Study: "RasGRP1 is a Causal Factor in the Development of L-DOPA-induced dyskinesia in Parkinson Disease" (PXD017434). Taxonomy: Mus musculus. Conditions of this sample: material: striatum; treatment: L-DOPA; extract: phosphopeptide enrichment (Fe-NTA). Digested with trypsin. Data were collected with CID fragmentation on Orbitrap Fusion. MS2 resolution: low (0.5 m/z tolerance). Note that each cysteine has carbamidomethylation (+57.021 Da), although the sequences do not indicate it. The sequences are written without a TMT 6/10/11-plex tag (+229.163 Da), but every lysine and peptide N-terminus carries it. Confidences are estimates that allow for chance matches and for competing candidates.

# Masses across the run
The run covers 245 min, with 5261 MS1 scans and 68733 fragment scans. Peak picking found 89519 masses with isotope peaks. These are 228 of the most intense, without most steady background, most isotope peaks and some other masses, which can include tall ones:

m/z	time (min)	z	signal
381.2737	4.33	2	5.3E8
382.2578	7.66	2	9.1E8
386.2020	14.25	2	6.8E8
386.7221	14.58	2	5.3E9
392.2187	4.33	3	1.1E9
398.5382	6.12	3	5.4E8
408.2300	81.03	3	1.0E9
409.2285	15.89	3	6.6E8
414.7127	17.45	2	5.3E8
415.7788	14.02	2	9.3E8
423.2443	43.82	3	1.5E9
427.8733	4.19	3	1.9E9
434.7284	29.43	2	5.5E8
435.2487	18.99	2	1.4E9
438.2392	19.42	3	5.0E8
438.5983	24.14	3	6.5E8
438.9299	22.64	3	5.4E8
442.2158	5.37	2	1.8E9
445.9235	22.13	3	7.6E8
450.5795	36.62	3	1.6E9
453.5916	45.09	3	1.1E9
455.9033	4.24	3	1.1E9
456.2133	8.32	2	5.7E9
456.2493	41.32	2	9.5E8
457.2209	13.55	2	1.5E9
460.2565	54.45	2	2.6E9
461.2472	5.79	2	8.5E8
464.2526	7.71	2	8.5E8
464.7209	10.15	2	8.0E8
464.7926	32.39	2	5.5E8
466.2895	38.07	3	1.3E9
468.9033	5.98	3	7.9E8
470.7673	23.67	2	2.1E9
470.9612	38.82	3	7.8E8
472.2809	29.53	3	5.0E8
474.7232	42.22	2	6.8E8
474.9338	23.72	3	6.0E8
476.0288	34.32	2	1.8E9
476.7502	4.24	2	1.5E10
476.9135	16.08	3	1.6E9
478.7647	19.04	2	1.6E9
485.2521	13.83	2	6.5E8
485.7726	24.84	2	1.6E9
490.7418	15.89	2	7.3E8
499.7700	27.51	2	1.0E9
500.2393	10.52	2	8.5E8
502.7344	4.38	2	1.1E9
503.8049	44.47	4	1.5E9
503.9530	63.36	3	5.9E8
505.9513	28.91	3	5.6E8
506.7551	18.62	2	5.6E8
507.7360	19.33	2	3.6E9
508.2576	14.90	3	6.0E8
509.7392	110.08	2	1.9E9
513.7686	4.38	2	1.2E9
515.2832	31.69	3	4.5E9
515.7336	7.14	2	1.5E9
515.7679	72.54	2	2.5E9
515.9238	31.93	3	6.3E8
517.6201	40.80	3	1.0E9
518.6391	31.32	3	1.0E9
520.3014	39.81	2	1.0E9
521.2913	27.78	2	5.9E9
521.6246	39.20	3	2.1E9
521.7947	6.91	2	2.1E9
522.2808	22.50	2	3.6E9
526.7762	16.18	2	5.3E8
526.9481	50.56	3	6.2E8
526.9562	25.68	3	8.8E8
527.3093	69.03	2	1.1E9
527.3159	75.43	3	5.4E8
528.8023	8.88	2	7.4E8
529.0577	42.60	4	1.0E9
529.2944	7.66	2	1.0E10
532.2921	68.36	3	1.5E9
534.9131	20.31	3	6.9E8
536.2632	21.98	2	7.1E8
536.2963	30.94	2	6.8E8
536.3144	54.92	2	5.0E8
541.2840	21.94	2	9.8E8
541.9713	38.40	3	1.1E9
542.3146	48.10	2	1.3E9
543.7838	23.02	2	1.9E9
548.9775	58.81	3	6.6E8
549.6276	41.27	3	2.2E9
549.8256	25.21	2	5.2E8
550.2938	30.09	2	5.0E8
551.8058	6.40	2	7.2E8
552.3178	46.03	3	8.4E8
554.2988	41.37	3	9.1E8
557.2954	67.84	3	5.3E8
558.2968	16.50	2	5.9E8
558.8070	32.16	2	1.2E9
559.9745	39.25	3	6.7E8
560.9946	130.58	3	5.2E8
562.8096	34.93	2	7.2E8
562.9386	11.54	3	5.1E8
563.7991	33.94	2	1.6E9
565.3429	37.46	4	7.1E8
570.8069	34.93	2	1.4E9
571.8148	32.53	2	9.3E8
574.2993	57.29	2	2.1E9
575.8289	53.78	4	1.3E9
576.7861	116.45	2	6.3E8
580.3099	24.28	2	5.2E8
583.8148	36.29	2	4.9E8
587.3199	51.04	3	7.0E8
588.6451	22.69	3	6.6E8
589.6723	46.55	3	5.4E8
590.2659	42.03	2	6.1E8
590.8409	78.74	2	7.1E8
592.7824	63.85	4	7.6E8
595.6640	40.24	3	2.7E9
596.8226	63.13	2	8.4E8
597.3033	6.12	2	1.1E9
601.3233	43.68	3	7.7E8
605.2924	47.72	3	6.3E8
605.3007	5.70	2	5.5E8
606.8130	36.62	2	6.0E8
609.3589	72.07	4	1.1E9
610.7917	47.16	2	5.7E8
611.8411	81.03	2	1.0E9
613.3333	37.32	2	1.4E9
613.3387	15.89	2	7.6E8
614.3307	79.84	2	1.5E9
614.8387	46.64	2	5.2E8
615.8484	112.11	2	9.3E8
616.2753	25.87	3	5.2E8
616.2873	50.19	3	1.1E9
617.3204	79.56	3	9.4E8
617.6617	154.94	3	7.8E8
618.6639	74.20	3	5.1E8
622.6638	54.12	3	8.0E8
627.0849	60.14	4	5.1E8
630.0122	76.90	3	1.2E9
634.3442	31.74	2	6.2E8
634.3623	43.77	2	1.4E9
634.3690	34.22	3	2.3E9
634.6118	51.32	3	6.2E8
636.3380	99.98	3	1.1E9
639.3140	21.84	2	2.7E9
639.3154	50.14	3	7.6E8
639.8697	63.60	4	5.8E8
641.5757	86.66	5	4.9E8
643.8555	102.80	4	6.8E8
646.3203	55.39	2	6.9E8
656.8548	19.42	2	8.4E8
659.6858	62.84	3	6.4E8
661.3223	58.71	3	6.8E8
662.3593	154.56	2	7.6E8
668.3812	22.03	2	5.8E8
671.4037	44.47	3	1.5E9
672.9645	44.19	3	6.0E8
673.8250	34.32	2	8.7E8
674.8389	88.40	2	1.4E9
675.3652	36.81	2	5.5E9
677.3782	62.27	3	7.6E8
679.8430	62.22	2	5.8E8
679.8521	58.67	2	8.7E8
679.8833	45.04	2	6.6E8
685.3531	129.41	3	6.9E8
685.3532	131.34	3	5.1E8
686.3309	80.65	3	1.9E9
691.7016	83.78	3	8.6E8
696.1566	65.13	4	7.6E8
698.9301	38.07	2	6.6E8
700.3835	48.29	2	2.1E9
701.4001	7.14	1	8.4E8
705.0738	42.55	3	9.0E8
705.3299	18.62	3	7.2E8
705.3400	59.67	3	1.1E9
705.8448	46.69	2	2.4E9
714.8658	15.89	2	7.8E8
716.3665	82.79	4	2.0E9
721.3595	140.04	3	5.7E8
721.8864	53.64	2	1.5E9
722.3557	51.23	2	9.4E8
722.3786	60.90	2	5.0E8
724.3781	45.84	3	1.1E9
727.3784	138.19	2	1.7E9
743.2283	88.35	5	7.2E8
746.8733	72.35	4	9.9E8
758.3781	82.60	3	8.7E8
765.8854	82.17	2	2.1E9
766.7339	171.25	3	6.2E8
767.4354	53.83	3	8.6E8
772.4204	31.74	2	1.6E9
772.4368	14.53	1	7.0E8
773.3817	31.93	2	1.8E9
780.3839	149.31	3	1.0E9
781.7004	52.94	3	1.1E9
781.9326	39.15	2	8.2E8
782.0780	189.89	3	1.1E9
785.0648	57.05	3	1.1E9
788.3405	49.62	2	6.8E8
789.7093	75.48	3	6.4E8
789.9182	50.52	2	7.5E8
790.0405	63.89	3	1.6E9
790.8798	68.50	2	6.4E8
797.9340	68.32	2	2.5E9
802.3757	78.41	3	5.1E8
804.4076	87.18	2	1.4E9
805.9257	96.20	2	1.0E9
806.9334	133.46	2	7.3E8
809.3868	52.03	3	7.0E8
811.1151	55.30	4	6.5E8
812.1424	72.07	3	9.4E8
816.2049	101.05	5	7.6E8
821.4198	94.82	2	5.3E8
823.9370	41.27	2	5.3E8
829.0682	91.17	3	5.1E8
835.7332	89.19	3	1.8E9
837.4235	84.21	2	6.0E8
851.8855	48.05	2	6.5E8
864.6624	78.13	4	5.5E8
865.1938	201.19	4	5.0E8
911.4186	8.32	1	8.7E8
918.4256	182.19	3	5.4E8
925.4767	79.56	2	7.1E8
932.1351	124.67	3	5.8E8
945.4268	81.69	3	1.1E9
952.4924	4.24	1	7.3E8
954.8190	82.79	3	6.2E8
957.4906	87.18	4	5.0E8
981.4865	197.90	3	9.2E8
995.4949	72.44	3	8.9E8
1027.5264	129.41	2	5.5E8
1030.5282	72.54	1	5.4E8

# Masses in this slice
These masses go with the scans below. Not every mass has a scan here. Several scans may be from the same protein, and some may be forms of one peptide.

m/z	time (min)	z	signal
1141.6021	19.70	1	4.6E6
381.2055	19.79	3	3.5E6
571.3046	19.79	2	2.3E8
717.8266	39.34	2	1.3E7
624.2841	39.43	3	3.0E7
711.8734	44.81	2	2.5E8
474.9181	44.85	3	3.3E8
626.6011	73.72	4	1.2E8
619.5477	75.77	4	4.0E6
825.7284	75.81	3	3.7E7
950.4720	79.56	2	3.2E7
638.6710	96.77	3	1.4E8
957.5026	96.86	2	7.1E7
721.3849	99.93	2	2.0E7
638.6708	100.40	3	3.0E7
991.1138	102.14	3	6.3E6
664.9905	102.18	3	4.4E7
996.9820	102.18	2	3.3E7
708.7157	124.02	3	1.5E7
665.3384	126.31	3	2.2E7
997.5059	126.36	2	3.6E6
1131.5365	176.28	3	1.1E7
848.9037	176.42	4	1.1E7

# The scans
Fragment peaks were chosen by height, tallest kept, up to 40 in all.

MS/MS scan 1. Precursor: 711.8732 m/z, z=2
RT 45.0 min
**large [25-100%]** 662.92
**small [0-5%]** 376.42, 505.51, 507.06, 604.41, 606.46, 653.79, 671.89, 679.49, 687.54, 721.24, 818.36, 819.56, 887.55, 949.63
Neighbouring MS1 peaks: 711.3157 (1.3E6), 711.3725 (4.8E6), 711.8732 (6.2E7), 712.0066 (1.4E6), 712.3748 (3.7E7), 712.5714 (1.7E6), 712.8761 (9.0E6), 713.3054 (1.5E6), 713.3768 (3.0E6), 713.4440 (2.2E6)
Proposed peptide: AHS[+79.9663]VDVEK (very high, 99%)
Ions assigned: y1 at 376.42 | y3 at 604.41 | b4-H3PO4 at 606.46 | p-H3PO4^2+ at 662.92 | y6-H3PO4 at 887.55 | b7-H3PO4 at 949.63

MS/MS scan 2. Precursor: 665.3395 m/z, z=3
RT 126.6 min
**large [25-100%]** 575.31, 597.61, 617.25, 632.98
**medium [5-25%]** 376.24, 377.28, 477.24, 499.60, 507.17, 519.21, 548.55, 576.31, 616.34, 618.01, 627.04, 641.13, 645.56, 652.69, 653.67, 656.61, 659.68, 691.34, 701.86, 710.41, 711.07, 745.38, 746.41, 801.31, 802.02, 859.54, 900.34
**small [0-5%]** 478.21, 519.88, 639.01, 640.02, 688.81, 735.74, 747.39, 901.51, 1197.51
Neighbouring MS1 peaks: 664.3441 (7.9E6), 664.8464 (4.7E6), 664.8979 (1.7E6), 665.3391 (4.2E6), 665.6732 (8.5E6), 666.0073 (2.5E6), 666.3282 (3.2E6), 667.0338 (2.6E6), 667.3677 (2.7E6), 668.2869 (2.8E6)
Proposed peptide: ETDPEVHLT[+79.9663]WTK (high, 90%); alternatively ETDPEVHLTWT[+79.9663]K (very low, 5%)
Ions assigned for the leading candidate: y1 at 376.24 | y1 M+1 at 377.28 | y2 at 477.24 | y2 M+1 at 478.21 | b7^2+ at 519.21 | y7-H3PO4^2+ at 548.55 | b3 at 575.31 | b3 M+1 at 576.31 | y7^2+ at 597.61 | b9-H3PO4^2+ at 617.25 | p-H3PO4^3+ at 632.98 | y9^2+ or b10-H3PO4^2+ at 710.41 | y4-H3PO4 at 746.41 | y4-H3PO4 M+1 at 747.39 | b5 at 801.31 | y5-H3PO4 at 859.54 | b6 at 900.34 | b6 M+1 at 901.51

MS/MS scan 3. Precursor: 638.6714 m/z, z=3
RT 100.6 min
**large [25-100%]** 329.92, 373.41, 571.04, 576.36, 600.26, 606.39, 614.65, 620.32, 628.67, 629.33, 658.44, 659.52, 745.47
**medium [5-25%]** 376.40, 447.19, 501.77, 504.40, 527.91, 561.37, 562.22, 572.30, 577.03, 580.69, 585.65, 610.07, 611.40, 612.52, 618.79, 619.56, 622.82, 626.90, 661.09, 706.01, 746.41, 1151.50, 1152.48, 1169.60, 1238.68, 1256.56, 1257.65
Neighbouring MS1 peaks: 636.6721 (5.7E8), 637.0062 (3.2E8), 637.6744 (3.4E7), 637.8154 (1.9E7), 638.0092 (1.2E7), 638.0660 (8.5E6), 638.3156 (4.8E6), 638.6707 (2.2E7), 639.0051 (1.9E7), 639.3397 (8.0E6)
Proposed peptide: VESTS[+79.9663]VGSISPGGAK (low, 40%); alternatively VES[+79.9663]TSVGSISPGGAK (very low, 35%); alternatively VEST[+79.9663]SVGSISPGGAK (very low, 20%)
Ions assigned for the leading candidate: y5^2+ at 329.92 | y6^2+ at 373.41 | y1 at 376.40 | y2 at 447.19 | y9^2+ at 501.77 | y3 at 504.40 | y4 at 561.37 | y4 M+1 at 562.22 | b9-H2O^2+ at 576.36 | p-H3PO4^3+ at 606.39 | b10^2+ or b11-H3PO4^2+ at 628.67 | y5 at 658.44 | y5 M+1 at 659.52 | b12^2+ at 706.01 | y6 at 745.47 | y6 M+1 at 746.41 | b9 at 1169.60 | b10 at 1256.56 | b10 M+1 at 1257.65

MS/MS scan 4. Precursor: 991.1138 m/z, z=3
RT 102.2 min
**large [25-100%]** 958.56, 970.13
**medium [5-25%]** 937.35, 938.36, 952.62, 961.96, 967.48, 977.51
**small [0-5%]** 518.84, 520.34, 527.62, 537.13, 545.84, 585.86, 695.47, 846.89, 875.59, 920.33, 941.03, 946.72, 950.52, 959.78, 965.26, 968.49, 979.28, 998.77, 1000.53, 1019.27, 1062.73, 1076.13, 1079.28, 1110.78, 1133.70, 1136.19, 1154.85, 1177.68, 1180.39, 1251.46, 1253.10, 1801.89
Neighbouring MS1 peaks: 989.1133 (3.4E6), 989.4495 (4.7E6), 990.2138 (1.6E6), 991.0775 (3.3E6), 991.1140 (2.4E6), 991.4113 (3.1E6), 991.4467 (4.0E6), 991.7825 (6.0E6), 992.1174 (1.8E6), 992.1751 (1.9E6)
Proposed peptide: QGSRESTDGSTNSNS[+79.9663]SEGTFIFPTR (very low, 15%); alternatively QGSRESTDGSTNS[+79.9663]NSSEGTFIFPTR (very low, 15%); alternatively QGSRES[+79.9663]TDGSTNSNSSEGTFIFPTR (very low, 10%); alternatively QGSRESTDGSTNSNSS[+79.9663]EGTFIFPTR (very low, 10%); alternatively another sequence or form (low, 50%)
Ions assigned for the leading candidate: y4 at 520.34 | b8^2+ at 545.84 | b16^2+ at 952.62 | p-H3PO4^3+ at 958.56 | y19-H3PO4^2+ at 1000.53 | b21-H3PO4^2+ at 1177.68 | b22-H3PO4^2+ at 1251.46

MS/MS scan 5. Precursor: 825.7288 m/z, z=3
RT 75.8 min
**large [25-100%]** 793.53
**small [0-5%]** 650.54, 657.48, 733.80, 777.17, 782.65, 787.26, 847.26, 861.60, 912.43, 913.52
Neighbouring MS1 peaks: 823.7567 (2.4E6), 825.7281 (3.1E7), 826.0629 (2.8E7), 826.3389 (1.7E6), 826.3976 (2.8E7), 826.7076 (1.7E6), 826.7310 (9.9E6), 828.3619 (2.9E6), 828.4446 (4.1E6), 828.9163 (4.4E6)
Proposed peptide: GALGEPSAPS[+79.9663]AREEEQPVGER (high, 85%); alternatively another sequence or form (very low, 15%)
Ions assigned: y11^2+ at 650.54 | p-H3PO4^3+ at 793.53 | b8 at 912.43 | b8 M+1 at 913.52

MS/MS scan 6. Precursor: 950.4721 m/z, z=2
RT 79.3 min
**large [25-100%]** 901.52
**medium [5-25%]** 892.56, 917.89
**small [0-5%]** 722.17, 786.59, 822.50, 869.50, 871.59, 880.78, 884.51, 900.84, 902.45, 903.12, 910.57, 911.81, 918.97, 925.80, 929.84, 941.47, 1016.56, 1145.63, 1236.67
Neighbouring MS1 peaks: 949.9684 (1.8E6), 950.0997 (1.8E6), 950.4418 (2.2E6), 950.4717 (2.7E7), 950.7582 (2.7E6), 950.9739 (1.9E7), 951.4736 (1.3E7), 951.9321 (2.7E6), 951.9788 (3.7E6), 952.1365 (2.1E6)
Proposed peptide: EIQSITDESRGS[+79.9663]IR (low, 45%); alternatively EIQSITDES[+79.9663]RGSIR (low, 40%); alternatively another sequence or form (very low, 15%)
Ions assigned for the leading candidate: y7-H3PO4 at 786.59 | p-H2O^2+ at 941.47 | b7 at 1016.56 | b8 at 1145.63

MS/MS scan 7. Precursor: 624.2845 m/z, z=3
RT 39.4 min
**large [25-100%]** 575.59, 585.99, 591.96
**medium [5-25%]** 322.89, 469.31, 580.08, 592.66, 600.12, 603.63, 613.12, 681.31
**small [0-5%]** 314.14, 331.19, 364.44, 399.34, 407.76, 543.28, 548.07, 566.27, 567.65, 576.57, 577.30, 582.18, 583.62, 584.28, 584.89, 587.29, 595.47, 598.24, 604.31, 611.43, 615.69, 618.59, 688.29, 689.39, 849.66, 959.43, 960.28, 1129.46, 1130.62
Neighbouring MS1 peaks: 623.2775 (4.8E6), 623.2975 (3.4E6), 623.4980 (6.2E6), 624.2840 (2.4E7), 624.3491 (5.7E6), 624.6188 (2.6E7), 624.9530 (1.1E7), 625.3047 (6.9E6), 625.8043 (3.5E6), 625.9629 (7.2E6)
Proposed peptide: DEVDAAEST[+79.9663]PTDRR (moderate, 70%); alternatively DEVDAAES[+79.9663]TPTDRR (very low, 15%); alternatively another sequence or form (very low, 15%)
Ions assigned for the leading candidate: y5^2+ at 322.89 | y2 at 331.19 | y6-H3PO4^2+ at 364.44 | y7-H3PO4^2+ at 407.76 | y10-H3PO4^2+ at 543.28 | p-H3PO4^3+ at 591.96 | b4 at 688.29 | b7 at 959.43 | b9-H3PO4 at 1129.46

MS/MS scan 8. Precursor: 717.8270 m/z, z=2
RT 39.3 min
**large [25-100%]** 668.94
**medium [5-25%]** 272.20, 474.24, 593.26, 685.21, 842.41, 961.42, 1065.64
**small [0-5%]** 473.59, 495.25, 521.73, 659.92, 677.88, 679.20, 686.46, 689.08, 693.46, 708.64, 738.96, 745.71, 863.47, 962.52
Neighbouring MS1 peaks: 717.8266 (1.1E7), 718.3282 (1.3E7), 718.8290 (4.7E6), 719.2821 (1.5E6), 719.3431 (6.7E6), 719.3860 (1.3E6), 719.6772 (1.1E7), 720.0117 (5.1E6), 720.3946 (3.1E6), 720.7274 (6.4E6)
Proposed peptide: EDPAAEPGS[+79.9663]PR (high, 90%)
Ions assigned: y2 at 272.20 | b2 at 474.24 | y5-H3PO4 at 495.25 | y5 at 593.26 | p-H3PO4^2+ at 668.94 | b6 at 842.41 | y9-H3PO4 at 863.47 | y9 at 961.42 | y9 M+1 at 962.52 | b9-H3PO4 at 1065.64

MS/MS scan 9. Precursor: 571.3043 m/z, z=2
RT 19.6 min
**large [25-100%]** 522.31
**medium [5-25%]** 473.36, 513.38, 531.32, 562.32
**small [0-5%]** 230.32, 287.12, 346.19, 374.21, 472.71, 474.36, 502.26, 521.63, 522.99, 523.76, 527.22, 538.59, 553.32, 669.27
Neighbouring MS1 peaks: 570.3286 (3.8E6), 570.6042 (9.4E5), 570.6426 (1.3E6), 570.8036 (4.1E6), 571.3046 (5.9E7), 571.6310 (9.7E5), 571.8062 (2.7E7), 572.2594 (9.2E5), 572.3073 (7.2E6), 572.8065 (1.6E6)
Proposed peptide: GSGGT[+79.9663]PK (high, 85%); alternatively GS[+79.9663]GGTPK (very low, 5%)
Ions assigned for the leading candidate: a2 at 346.19 | b2 at 374.21 | y2 at 473.36 | y2 M+1 at 474.36 | p-H3PO4^2+ at 522.31 | p-H2O^2+ at 562.32 | b5 at 669.27

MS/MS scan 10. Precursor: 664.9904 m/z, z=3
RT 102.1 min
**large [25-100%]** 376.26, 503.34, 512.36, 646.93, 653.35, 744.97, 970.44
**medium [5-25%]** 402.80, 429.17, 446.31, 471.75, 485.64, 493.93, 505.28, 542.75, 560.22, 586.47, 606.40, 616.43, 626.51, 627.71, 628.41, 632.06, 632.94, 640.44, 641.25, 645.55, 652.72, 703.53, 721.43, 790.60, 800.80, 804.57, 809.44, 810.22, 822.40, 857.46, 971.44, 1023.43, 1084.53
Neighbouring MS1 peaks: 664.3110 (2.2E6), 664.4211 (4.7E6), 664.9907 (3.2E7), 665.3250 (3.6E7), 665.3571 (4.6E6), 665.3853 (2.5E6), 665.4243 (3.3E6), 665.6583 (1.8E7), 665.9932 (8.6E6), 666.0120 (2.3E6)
Proposed peptide: ESS[+79.9663]PFINSTDTEK (high, 95%)
Ions assigned: y1 at 376.26 | b2 at 446.31 | b6^2+ at 485.64 | b7-H3PO4^2+ at 493.93 | y7-H2O^2+ at 503.34 | y2 at 505.28 | y7^2+ at 512.36 | b7^2+ at 542.75 | b8^2+ at 586.47 | y3 at 606.40 | b10-H3PO4^2+ at 645.55 | y4 at 721.43 | b11^2+ at 744.97 | b12-H2O^2+ or b12-NH3^2+ at 800.80 | b12^2+ at 809.44 | y5 at 822.40 | b5 at 857.46 | b6 at 970.44 | b6 M+1 at 971.44 | y7 at 1023.43 | b7 at 1084.53

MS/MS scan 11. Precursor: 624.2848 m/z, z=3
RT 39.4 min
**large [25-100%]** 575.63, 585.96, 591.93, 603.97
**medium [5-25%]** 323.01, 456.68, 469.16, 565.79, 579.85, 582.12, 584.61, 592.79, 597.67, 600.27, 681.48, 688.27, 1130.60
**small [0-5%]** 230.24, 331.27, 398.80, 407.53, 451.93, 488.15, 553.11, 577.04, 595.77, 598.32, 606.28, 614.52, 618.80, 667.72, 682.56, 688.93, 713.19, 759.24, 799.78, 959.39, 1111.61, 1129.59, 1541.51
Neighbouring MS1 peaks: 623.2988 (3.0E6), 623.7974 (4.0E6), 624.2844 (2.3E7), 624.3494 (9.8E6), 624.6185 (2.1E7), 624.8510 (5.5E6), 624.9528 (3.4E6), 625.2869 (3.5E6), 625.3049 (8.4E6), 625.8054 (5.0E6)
Proposed peptide: DEVDAAEST[+79.9663]PTDRR (low, 55%); alternatively DEVDAAES[+79.9663]TPTDRR (very low, 30%); alternatively another sequence or form (very low, 15%)
Ions assigned for the leading candidate: y5^2+ at 323.01 | y2 at 331.27 | y7-H3PO4^2+ at 407.53 | y7^2+ at 456.68 | p-H3PO4^3+ at 591.93 | b4 at 688.27 | b11^2+ at 713.19 | b5 at 759.24 | b13-H3PO4^2+ at 799.78 | b7 at 959.39 | b9-H3PO4 at 1129.59

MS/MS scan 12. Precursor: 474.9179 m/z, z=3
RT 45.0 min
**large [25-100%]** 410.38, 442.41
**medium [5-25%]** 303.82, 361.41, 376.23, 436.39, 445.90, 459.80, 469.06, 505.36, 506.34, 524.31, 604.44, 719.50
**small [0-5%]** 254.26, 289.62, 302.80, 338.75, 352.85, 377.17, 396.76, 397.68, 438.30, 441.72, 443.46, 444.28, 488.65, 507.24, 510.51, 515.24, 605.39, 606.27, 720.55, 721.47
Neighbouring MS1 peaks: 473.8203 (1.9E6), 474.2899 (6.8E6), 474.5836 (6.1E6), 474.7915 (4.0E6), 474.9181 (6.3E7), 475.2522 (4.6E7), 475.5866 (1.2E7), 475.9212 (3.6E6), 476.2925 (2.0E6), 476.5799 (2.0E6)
Proposed peptide: AHS[+79.9663]VDVEK (very high, 99%)
Ions assigned: b3-H3PO4^2+ at 254.26 | y3^2+ at 302.80 | b4-H3PO4^2+ at 303.82 | b5-H3PO4^2+ at 361.41 | y1 at 376.23 | y1 M+1 at 377.17 | b2 at 438.30 | p-H3PO4^3+ at 442.41 | b6^2+ at 459.80 | p-H2O^3+ at 469.06 | y2 at 505.36 | y2 M+1 at 506.34 | b7^2+ at 524.31 | y3 at 604.44 | y4 at 719.50 | y4 M+1 at 720.55 | b5-H3PO4 at 721.47

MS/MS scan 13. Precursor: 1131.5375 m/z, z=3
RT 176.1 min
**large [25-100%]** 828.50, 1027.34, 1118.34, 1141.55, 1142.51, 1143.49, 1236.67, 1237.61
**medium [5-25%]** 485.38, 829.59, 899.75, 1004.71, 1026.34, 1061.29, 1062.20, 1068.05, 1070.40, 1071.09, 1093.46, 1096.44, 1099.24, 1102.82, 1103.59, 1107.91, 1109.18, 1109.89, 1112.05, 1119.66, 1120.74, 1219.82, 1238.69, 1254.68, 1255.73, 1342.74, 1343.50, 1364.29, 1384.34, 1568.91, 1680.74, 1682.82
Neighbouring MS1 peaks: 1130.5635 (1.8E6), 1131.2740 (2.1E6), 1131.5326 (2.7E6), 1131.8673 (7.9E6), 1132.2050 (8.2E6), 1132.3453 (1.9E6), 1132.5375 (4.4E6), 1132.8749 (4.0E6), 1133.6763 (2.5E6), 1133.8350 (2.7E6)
Proposed peptide: ATT[+79.9663]PQLTDVSEDLDQQSLPSEPEEALNR (low, 40%); alternatively AT[+79.9663]TPQLTDVSEDLDQQSLPSEPEEALNR (very low, 10%); alternatively another sequence or form (low, 50%)
Ions assigned for the leading candidate: b3-H3PO4 at 485.38 | y7 at 828.50 | y7 M+1 at 829.59 | b17-H2O^2+ at 1061.29 | p-H3PO4^3+ at 1099.24 | b8-H2O or y20-H2O^2+ at 1119.66 | y10 at 1141.55 | b9 or y22^2+ at 1236.67 | y11-NH3 at 1237.61 | y11-NH3 M+1 at 1238.69 | y11 at 1254.68 | b13 at 1680.74

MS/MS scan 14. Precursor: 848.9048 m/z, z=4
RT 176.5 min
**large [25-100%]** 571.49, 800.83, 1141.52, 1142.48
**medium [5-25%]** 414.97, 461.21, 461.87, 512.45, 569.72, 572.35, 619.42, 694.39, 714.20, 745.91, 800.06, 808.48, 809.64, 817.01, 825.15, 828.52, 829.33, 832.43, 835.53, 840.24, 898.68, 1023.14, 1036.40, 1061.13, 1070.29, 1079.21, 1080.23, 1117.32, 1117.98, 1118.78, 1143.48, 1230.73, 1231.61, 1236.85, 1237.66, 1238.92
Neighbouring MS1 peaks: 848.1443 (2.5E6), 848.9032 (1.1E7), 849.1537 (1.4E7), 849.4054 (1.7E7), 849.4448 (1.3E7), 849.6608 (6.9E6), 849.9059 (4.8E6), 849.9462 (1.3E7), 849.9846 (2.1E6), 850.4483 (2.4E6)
Proposed peptide: ATT[+79.9663]PQLTDVSEDLDQQSLPSEPEEALNR (low, 45%); alternatively AT[+79.9663]TPQLTDVSEDLDQQSLPSEPEEALNR (very low, 10%); alternatively another sequence or form (low, 45%)
Ions assigned for the leading candidate: y7^2+ at 414.97 | y10^2+ at 571.49 | b5 at 808.48 | y7 at 828.52 | y7 M+1 at 829.33 | b14^2+ at 898.68 | b17-H2O^2+ at 1061.13 | y19^2+ at 1079.21 | y10 at 1141.52 | y22^2+ or b9 at 1236.85

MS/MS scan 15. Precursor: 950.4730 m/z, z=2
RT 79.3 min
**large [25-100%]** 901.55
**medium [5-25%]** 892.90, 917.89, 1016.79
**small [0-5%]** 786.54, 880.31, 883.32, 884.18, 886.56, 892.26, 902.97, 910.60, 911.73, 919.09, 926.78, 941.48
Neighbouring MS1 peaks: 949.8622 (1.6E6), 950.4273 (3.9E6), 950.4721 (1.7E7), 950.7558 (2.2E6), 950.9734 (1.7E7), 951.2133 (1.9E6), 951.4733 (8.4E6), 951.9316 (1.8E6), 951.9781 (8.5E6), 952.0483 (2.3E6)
Proposed peptide: EIQSITDES[+79.9663]RGSIR (very low, 25%); alternatively EIQSITDESRGS[+79.9663]IR (very low, 25%); alternatively EIQS[+79.9663]ITDESRGSIR (very low, 10%); alternatively another sequence or form (low, 40%)
Ions assigned for the leading candidate: y7-H3PO4 at 786.54

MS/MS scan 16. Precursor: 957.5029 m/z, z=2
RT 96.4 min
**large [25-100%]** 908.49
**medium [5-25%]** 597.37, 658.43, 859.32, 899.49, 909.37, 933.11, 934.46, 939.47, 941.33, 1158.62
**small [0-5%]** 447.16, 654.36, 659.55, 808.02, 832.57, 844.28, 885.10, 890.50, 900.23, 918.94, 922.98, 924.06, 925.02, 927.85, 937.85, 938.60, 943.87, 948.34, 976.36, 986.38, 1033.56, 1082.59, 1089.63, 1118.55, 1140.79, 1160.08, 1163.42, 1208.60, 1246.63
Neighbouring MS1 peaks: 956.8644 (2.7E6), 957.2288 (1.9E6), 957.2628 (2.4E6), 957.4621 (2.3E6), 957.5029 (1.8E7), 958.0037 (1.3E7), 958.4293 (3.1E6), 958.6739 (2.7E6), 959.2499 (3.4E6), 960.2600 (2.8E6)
Proposed peptide: VESTSVGSIS[+79.9663]PGGAK (high, 90%)
Ions assigned: y2 at 447.16 | y5 at 658.43 | y5 M+1 at 659.55 | b6 at 832.57 | p-H3PO4^2+ at 908.49 | y9 at 1082.59 | b9 at 1089.63 | b10-H3PO4 at 1158.62

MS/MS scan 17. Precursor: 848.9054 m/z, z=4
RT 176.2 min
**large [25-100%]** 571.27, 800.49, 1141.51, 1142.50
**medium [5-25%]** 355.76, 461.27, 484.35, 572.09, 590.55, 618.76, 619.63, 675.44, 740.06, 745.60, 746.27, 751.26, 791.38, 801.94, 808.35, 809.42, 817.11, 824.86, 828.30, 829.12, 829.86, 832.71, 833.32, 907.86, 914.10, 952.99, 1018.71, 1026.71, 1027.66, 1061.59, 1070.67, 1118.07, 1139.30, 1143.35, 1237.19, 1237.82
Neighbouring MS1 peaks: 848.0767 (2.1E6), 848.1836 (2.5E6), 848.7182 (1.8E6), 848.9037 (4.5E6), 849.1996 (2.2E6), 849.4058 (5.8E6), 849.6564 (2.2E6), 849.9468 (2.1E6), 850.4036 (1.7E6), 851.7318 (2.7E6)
Proposed peptide: ATT[+79.9663]PQLTDVSEDLDQQSLPSEPEEALNR (low, 50%); alternatively AT[+79.9663]TPQLTDVSEDLDQQSLPSEPEEALNR (very low, 10%); alternatively another sequence or form (low, 40%)
Ions assigned for the leading candidate: b5-H3PO4^2+ at 355.76 | b6^2+ at 461.27 | y10^2+ at 571.27 | b5-NH3 at 791.38 | b5 at 808.35 | y7 at 828.30 | y7 M+1 at 829.12 | b16^2+ or y18-H2O^2+ at 1026.71 | y10 at 1141.51

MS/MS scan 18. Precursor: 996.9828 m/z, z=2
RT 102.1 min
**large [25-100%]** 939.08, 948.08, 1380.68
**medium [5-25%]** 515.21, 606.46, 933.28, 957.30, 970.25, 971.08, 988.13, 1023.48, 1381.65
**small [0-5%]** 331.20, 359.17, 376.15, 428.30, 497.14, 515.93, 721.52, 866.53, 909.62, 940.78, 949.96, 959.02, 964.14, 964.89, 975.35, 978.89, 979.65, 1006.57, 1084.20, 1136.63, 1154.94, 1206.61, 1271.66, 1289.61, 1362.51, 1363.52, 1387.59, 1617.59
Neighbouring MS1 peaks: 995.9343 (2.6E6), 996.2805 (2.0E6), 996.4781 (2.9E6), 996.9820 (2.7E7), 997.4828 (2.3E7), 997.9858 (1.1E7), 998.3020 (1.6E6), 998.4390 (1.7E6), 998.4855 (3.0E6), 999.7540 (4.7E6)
The same neutral mass as scan 10, in a different charge state and at about the same time. The peaks in common include that scan's b6, y1, y3 and y7.
Proposed peptide: ESS[+79.9663]PFINSTDTEK (moderate, 75%); alternatively ES[+79.9663]SPFINSTDTEK (very low, 20%)
Ions assigned for the leading candidate: a1 at 331.20 | y1 at 376.15 | b3-H3PO4 at 515.21 | y3 at 606.46 | y6 at 909.62 | p-H3PO4^2+ at 948.08 | b6 at 970.25 | p-H2O^2+ at 988.13 | y7 at 1023.48 | y8 at 1136.63 | b10-H3PO4 at 1289.61 | y10-H2O at 1362.51 | y10 at 1380.68 | y10 M+1 at 1381.65 | b10 at 1387.59

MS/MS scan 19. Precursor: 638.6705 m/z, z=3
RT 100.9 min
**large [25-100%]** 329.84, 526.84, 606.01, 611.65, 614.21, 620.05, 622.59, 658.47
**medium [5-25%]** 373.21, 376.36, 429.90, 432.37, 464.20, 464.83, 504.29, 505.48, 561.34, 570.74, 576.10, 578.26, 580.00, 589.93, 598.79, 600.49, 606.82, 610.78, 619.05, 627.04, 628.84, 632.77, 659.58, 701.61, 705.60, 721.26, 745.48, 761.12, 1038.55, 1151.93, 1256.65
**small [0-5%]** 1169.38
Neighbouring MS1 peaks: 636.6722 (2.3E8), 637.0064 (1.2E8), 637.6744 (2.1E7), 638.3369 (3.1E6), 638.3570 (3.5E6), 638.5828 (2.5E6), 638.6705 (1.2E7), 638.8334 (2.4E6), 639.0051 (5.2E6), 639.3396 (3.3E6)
Proposed peptide: VESTS[+79.9663]VGSISPGGAK (very low, 35%); alternatively VES[+79.9663]TSVGSISPGGAK (very low, 30%); alternatively VEST[+79.9663]SVGSISPGGAK (very low, 15%); alternatively VESTSVGS[+79.9663]ISPGGAK (very low, 5%)
Ions assigned for the leading candidate: y5^2+ at 329.84 | y6^2+ at 373.21 | y1 at 376.36 | y7^2+ at 429.90 | y3 at 504.29 | y4 at 561.34 | b10-H3PO4^2+ at 580.00 | p-H3PO4^3+ at 606.01 | b10-H2O^2+ at 620.05 | p-H2O^3+ at 632.77 | y5 at 658.47 | y5 M+1 at 659.58 | b14-H3PO4^2+ at 721.26 | y6 at 745.48 | b14-H2O^2+ at 761.12 | b8-H2O at 1038.55 | b9 at 1169.38 | b10 at 1256.65

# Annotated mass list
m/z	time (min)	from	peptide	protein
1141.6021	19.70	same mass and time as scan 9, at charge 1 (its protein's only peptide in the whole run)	GSGGT[+79.9663]PK (site uncertain)	Cmtr1 (rests on one peptide)
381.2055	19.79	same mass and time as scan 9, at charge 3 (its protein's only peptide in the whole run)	GSGGT[+79.9663]PK (site uncertain)	Cmtr1 (rests on one peptide)
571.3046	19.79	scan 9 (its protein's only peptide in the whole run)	GSGGT[+79.9663]PK (site uncertain)	Cmtr1 (rests on one peptide)
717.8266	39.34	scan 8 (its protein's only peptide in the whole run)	EDPAAEPGS[+79.9663]PR	Usp35 (rests on one peptide)
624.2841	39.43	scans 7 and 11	DEVDAAEST[+79.9663]PTDRR (site uncertain)	Epb41l3
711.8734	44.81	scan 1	AHS[+79.9663]VDVEK	Ccsap
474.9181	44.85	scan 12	AHS[+79.9663]VDVEK	Ccsap
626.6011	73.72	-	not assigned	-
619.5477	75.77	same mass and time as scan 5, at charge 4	GALGEPSAPS[+79.9663]AREEEQPVGER	Ccsap
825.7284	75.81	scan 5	GALGEPSAPS[+79.9663]AREEEQPVGER	Ccsap
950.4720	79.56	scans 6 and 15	EIQSITDESRGS[+79.9663]IR (site uncertain)	Slc12a5
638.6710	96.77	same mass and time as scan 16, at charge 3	VESTSVGSIS[+79.9663]PGGAK	Epb41l3
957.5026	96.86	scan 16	VESTSVGSIS[+79.9663]PGGAK	Epb41l3
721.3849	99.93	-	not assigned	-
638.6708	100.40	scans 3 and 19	VESTS[+79.9663]VGSISPGGAK (site uncertain)	Epb41l3
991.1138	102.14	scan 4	QGSRESTDGSTNSNS[+79.9663]SEGTFIFPTR (only a guess)	Rims3, if the peptide is right
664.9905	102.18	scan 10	ESS[+79.9663]PFINSTDTEK	Slc12a5
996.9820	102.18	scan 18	ESS[+79.9663]PFINSTDTEK (site uncertain)	Slc12a5
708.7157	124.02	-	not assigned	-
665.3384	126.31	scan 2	ETDPEVHLT[+79.9663]WTK (site uncertain)	Slc12a5
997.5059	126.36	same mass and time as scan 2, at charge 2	ETDPEVHLT[+79.9663]WTK (site uncertain)	Slc12a5
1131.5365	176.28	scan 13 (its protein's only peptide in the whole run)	ATT[+79.9663]PQLTDVSEDLDQQSLPSEPEEALNR (only a guess)	Retreg2, if the peptide is right (rests on one peptide)
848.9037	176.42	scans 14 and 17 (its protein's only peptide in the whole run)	ATT[+79.9663]PQLTDVSEDLDQQSLPSEPEEALNR (only a guess)	Retreg2, if the peptide is right (rests on one peptide)

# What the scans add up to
- Scans 1, 5 and 12: 2 peptides of Centriole, cilia and spindle-associated protein (Ccsap, Q8QZT2). These scans cover residues 70-90 and 220-227 of its 252 residues.
- Scans 2, 6, 10 and 18: 3 peptides of Solute carrier family 12 member 5 (Slc12a5, Q91V14). These scans cover residues 47-59, 952-965 and 1021-1032 of its 1138 residues. Scan 15 may belong here too.
- Scans 3, 7, 11, 16 and 19: 2 peptides of Band 4.1-like protein 3 (Epb41l3, Q9WV92). These scans cover residues 717-730 and 795-809 of its 929 residues.